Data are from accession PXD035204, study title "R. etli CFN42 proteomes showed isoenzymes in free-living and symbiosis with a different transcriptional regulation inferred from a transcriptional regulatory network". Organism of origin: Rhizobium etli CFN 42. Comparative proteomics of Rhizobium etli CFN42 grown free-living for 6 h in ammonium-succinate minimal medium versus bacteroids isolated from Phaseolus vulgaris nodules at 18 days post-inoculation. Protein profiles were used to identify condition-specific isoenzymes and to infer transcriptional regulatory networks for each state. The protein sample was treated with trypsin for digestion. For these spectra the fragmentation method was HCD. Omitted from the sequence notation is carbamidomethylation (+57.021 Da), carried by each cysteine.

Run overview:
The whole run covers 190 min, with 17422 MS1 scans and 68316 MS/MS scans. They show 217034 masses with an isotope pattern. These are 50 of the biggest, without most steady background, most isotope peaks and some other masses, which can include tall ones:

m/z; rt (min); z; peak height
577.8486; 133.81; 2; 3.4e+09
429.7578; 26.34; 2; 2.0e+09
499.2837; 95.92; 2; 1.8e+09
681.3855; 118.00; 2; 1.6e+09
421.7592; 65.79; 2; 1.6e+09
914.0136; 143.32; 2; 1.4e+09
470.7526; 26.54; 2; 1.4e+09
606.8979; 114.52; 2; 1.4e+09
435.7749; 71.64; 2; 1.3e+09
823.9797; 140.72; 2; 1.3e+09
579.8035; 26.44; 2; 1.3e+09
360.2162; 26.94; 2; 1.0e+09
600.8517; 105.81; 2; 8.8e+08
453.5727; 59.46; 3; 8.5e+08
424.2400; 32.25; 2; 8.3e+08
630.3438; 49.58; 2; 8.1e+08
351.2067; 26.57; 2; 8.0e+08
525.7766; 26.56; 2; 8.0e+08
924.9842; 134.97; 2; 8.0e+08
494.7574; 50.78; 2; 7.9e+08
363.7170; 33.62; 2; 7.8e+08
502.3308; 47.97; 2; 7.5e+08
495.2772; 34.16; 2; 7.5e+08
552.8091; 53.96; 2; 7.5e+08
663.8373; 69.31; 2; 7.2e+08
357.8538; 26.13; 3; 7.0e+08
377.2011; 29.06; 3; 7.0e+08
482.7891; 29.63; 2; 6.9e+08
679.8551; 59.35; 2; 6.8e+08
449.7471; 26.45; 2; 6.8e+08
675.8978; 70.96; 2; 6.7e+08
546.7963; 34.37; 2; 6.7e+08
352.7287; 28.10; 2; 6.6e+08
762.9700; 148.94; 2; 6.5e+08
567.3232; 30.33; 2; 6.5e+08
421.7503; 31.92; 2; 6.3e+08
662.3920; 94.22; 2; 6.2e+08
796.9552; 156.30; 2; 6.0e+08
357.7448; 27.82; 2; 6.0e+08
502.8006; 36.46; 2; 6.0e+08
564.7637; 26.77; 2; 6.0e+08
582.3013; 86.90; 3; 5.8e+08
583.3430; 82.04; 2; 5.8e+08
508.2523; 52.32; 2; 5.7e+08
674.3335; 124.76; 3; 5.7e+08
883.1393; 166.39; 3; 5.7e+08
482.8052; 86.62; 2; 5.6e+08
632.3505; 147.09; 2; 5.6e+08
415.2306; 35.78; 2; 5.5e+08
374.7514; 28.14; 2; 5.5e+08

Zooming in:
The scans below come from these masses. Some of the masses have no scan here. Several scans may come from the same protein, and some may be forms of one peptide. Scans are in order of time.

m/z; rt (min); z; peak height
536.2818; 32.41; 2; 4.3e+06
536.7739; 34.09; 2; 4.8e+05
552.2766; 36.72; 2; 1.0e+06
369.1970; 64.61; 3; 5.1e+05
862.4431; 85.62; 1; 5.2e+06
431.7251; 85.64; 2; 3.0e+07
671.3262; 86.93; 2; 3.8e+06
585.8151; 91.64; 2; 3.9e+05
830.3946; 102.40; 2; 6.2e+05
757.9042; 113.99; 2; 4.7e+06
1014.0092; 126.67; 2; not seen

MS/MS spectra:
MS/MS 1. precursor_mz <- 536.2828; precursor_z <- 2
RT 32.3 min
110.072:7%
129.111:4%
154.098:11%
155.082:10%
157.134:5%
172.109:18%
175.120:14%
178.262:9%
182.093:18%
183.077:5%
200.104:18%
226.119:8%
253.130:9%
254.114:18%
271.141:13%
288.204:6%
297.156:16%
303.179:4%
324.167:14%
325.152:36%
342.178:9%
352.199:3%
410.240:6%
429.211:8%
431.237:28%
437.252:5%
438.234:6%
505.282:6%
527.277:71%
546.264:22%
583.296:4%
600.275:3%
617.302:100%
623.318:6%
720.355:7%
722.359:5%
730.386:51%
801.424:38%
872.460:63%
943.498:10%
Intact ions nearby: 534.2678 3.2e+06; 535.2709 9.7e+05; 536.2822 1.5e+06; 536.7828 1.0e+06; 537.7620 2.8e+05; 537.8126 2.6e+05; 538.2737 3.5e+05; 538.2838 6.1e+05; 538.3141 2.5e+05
Putative peptide: QAAAIADQQR
Confidence in the match: 99%
Also possible: n/a
Source protein: tRNA uridine 5-carboxymethylaminomethyl modification enzyme MnmG (mnmG, Q2K2S1)
Fragment assignments: 172.109 is a2, 175.120 is y1, 182.093 is b2-H2O, 183.077 is b2-NH3, 200.104 is b2, 253.130 is b3-H2O, 254.114 is b3-NH3, 271.141 is b3, 303.179 is y2, 324.167 is b4-H2O, 325.152 is b4-NH3, 342.178 is b4, 431.237 is y3, 437.252 is b5-H2O, 438.234 is b5-NH3, 527.277 is p-H2O²⁺, 546.264 is y4, 600.275 is y5-NH3, 617.302 is y5, 623.318 is b7-H2O, 730.386 is y6, 801.424 is y7, 872.460 is y8, 943.498 is y9

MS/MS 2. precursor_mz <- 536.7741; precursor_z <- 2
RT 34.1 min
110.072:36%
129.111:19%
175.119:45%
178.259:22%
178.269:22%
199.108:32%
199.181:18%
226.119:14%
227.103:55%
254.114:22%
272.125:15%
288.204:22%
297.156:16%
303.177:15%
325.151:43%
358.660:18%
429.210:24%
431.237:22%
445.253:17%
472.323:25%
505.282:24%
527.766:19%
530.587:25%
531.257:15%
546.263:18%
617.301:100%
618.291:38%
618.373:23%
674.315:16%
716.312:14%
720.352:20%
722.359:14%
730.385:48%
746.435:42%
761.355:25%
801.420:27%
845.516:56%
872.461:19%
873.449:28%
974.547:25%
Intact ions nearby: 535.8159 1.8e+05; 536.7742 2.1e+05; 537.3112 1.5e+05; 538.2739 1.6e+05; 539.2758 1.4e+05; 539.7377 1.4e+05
Compared with scan 1, this peptide measures about 0.98 Da heavier. Shared peaks include that scan's y1, y2, y3, y4, y5, y6, y7 and y8. Moved by the same mass: scan 1's b3 to 272.125.
Putative peptide: Q[Deamidated]AAAIADQQR
Confidence in the match: 98%
Also possible: n/a
Source protein: tRNA uridine 5-carboxymethylaminomethyl modification enzyme MnmG (mnmG, Q2K2S1)
Fragment assignments: 175.119 is y1, 254.114 is b3-H2O, 272.125 is b3, 303.177 is y2, 325.151 is b4-H2O, 431.237 is y3, 527.766 is p-H2O²⁺, 546.263 is y4, 617.301 is y5, 730.385 is y6, 801.420 is y7, 872.461 is y8

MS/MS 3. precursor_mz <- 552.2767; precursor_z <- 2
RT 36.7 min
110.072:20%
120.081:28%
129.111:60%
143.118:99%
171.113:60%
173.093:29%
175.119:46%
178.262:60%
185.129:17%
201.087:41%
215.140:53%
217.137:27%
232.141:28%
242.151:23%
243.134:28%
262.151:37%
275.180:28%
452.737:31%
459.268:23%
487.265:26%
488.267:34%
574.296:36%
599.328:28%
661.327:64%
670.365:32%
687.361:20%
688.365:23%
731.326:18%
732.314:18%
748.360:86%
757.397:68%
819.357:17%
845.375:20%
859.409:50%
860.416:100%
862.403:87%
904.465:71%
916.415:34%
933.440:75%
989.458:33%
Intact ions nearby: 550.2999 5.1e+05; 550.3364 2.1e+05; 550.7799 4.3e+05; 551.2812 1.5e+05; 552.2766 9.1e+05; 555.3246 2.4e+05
Putative peptide: GLANSSDQVGR
Confidence in the match: 99%
Also possible: n/a
Source protein: Probable dehydrogenase protein (RHE_CH01727, Q2K9G4)
Fragment assignments: 143.118 is a2, 171.113 is b2, 175.119 is y1, 185.129 is int. LA, 232.141 is y2, 242.151 is b3, 459.268 is y4, 574.296 is y5, 661.327 is y6, 748.360 is y7, 845.375 is y8-NH3, 862.403 is y8, 916.415 is y9-NH3, 933.440 is y9
Apparently also in the isolation window: AEFSATSHVR, charge 2, m/z 552.78; its peaks: 201.087 is b2, 599.328 is y5, 670.365 is y6, 757.397 is y7, 904.465 is y8

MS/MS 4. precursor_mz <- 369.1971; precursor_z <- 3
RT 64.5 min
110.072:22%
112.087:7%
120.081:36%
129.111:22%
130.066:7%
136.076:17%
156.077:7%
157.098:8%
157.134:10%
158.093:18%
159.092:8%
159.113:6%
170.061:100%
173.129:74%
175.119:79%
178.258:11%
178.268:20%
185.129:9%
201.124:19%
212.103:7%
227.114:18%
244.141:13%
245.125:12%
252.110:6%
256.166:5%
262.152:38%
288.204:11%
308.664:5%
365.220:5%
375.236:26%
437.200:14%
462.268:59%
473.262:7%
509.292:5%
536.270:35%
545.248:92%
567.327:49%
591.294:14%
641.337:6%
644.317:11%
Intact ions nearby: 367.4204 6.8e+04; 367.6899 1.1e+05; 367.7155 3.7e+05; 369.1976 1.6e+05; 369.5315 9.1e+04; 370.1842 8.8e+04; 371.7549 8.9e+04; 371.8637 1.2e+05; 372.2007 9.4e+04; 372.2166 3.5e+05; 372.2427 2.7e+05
Putative peptide: SRWDVSISR
Confidence in the match: 99%
Also possible: n/a
Source protein: Hypothetical conserved protein (RHE_CH03024, Q2K5U5)
Fragment assignments: 112.087 is imm. R-NH3, 158.093 is y1-NH3, 159.092 is imm. W, 173.129 is int. SI-CO, 175.119 is y1, 201.124 is int. SI, 227.114 is b2-NH3, 244.141 is b2, 245.125 is y2-NH3, 262.152 is y2, 375.236 is y3, 462.268 is y4, 545.248 is b4, 644.317 is b5

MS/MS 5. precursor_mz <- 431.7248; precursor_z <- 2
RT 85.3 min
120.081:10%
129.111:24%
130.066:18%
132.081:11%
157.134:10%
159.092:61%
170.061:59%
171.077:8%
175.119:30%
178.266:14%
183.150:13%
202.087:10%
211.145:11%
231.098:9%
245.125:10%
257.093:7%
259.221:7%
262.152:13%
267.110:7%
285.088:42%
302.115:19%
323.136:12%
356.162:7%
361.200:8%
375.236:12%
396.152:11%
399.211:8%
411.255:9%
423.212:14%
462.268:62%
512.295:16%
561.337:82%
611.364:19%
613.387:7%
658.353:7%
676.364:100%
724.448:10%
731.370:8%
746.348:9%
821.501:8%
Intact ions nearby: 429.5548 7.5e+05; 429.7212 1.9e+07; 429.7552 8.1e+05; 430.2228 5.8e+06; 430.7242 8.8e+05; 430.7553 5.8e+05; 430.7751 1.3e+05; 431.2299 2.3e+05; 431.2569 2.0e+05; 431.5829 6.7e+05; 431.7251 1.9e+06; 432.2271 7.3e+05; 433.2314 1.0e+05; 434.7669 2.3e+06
Relative to scan 4, this peptide measures about 243.13 Da lighter. Recurring here: scan 4's y1, y2, y3 and y4. Moved by the same mass: that scan's b4 to 302.115 (b2 here).
Putative peptide: WDVSISR
Confidence in the match: 99%
Also possible: n/a
Source protein: Hypothetical conserved protein (RHE_CH03024, Q2K5U5)
Fragment assignments: 159.092 is imm. W, 175.119 is y1, 245.125 is y2-NH3, 262.152 is y2, 302.115 is b2, 375.236 is y3, 423.212 is p-NH3²⁺, 462.268 is y4, 561.337 is y5, 658.353 is y6-H2O, 676.364 is y6
Apparently also in the isolation window: ETQLPLVIHSR, charge 3, m/z 431.58; its peaks: 231.098 is b2, 399.211 is y3, 512.295 is y4, 611.364 is y5, 724.448 is y6, 821.501 is y7

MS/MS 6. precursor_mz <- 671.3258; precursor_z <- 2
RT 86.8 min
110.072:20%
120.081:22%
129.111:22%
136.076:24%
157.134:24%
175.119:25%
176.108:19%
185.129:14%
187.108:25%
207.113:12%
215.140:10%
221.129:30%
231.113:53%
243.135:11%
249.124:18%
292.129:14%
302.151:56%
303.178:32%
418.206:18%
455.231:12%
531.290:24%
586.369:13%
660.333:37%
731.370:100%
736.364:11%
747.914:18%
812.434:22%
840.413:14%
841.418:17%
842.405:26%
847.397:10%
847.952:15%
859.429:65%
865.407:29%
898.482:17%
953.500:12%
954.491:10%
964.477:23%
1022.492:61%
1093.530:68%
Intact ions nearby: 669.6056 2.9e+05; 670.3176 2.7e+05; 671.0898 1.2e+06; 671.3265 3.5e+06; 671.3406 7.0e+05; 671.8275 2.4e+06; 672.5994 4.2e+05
Putative peptide: FTAYQAEIDAGR
Confidence in the match: 99%
Also possible: n/a
Source protein: tRNA uridine 5-carboxymethylaminomethyl modification enzyme MnmG (mnmG, Q2K2S1)
Fragment assignments: 120.081 is imm. F, 136.076 is imm. Y, 175.119 is y1, 215.140 is int. EI-CO, 221.129 is a2, 231.113 is b2-H2O, 243.135 is int. EI, 249.124 is b2, 292.129 is int. YQ, 302.151 is b3-H2O, 303.178 is y3, 418.206 is y4, 531.290 is y5, 660.333 is y6, 731.370 is y7, 841.418 is y8-H2O, 842.405 is y8-NH3, 859.429 is y8, 1022.492 is y9, 1093.530 is y10

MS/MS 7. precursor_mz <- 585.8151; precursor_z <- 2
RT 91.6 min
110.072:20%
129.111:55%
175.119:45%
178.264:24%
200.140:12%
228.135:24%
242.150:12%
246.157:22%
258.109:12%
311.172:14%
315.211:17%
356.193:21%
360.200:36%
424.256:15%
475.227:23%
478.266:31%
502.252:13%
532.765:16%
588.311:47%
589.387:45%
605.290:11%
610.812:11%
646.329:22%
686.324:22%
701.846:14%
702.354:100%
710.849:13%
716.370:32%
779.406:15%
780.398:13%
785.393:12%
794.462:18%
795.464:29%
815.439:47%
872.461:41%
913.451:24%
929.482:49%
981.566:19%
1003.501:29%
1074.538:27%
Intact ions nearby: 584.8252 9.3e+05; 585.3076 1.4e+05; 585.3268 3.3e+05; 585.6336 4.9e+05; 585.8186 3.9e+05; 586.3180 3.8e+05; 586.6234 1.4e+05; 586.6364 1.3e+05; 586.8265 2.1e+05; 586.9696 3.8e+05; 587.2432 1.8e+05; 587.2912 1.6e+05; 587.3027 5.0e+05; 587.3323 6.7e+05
Putative peptide: AGLNINLDGQR
Confidence in the match: 99%
Also possible: n/a
Source protein: tRNA uridine 5-carboxymethylaminomethyl modification enzyme MnmG (mnmG, Q2K2S1)
Fragment assignments: 175.119 is y1, 242.150 is b3, 356.193 is b4, 360.200 is y3, 475.227 is y4, 588.311 is y5, 702.354 is y6, 815.439 is y7, 929.482 is y8

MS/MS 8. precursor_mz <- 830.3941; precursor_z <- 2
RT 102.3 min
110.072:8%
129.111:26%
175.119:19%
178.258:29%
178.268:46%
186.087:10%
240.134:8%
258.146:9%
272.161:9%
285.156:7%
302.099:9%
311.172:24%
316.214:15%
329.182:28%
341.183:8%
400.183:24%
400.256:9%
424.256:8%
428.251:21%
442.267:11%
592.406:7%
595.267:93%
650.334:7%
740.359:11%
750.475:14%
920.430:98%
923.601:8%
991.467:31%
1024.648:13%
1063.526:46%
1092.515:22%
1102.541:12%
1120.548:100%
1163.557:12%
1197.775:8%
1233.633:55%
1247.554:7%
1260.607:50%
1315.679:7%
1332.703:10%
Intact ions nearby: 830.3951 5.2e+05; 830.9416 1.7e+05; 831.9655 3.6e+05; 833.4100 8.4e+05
Putative peptide: IGNDPATAPLDPYCR
Confidence in the match: 99%
Also possible: n/a
Source protein: Probable dehydrogenase protein (RHE_CH01727, Q2K9G4)
Fragment assignments: 175.119 is y1, 285.156 is b3, 341.183 is int. PATA, 400.183 is b4, 595.267 is y4, 740.359 is b8, 920.430 is y7, 991.467 is y8, 1092.515 is y9, 1163.557 is y10, 1260.607 is y11

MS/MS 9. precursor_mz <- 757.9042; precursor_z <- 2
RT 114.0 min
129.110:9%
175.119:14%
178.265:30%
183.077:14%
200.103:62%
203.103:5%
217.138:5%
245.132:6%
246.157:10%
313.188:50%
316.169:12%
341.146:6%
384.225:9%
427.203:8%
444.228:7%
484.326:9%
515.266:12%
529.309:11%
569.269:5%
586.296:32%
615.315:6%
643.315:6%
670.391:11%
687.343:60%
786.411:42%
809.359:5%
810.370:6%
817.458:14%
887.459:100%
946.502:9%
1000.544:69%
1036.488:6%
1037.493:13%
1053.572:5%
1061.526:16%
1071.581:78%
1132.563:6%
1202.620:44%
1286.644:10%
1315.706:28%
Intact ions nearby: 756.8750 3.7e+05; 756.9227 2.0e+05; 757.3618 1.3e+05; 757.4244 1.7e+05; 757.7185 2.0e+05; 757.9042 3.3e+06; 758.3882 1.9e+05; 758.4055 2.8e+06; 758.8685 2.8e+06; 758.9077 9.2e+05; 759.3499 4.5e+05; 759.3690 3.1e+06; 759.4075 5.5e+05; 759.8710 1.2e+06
Putative peptide: AQLMALTVTPNEAR
Confidence in the match: 99%
Also possible: n/a
Source protein: tRNA uridine 5-carboxymethylaminomethyl modification enzyme MnmG (mnmG, Q2K2S1)
Fragment assignments: 175.119 is y1, 183.077 is b2-NH3, 200.103 is b2, 217.138 is int. LM-CO, 245.132 is int. LM, 246.157 is y2, 313.188 is b3, 316.169 is int. LMA, 341.146 is int. PNE, 427.203 is b4-NH3, 444.228 is b4, 515.266 is b5, 569.269 is y5-NH3, 586.296 is y5, 687.343 is y6, 786.411 is y7, 887.459 is y8, 1000.544 is y9, 1053.572 is y10-H2O, 1071.581 is y10, 1202.620 is y11, 1315.706 is y12
Apparently also in the isolation window: TEGPADEFGEPVLR, charge 2, m/z 758.87; its peaks: 484.326 is y4, 670.391 is y6, 817.458 is y7, 946.502 is y8, 1061.526 is y9, 1132.563 is y10, 1286.644 is y12

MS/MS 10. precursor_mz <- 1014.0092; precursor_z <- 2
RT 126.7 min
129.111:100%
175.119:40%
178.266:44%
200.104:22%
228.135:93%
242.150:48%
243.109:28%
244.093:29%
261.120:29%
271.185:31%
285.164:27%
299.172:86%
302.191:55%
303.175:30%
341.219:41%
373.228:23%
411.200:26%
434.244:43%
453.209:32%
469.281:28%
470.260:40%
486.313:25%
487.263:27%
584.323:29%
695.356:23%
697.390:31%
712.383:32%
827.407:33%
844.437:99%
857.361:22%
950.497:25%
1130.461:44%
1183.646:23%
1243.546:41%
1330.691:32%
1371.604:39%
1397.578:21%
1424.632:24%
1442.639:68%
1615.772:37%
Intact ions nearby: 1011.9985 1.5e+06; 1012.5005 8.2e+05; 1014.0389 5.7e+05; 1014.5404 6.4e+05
Putative peptide: unidentified

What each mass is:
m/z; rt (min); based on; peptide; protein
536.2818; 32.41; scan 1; QAAAIADQQR; mnmG
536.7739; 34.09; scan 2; Q[Deamidated]AAAIADQQR; mnmG
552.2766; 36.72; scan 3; GLANSSDQVGR; Probable dehydrogenase protein (Q2K9G4)
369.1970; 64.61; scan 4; SRWDVSISR; Hypothetical conserved protein (Q2K5U5)
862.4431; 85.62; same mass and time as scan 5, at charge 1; WDVSISR; Hypothetical conserved protein (Q2K5U5)
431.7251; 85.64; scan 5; WDVSISR; Hypothetical conserved protein (Q2K5U5)
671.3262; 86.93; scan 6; FTAYQAEIDAGR; mnmG
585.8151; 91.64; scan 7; AGLNINLDGQR; mnmG
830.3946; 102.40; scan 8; IGNDPATAPLDPYCR; Probable dehydrogenase protein (Q2K9G4)
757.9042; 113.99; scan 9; AQLMALTVTPNEAR; mnmG
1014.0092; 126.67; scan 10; unknown; -

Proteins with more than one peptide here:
- Scans 1, 2, 6, 7 and 9: 4 peptides of tRNA uridine 5-carboxymethylaminomethyl modification enzyme MnmG (mnmG, Q2K2S1). These scans cover residues 464-489, 491-501 and 550-559 of its 632 residues.
- Scans 3 and 8: 2 peptides of Probable dehydrogenase protein (RHE_CH01727, Q2K9G4). These scans cover residues 282-292 and 442-456 of its 512 residues.
- Scans 4 and 5: 2 peptides of Hypothetical conserved protein (RHE_CH03024, Q2K5U5). These scans cover residues 461-469 of its 512 residues.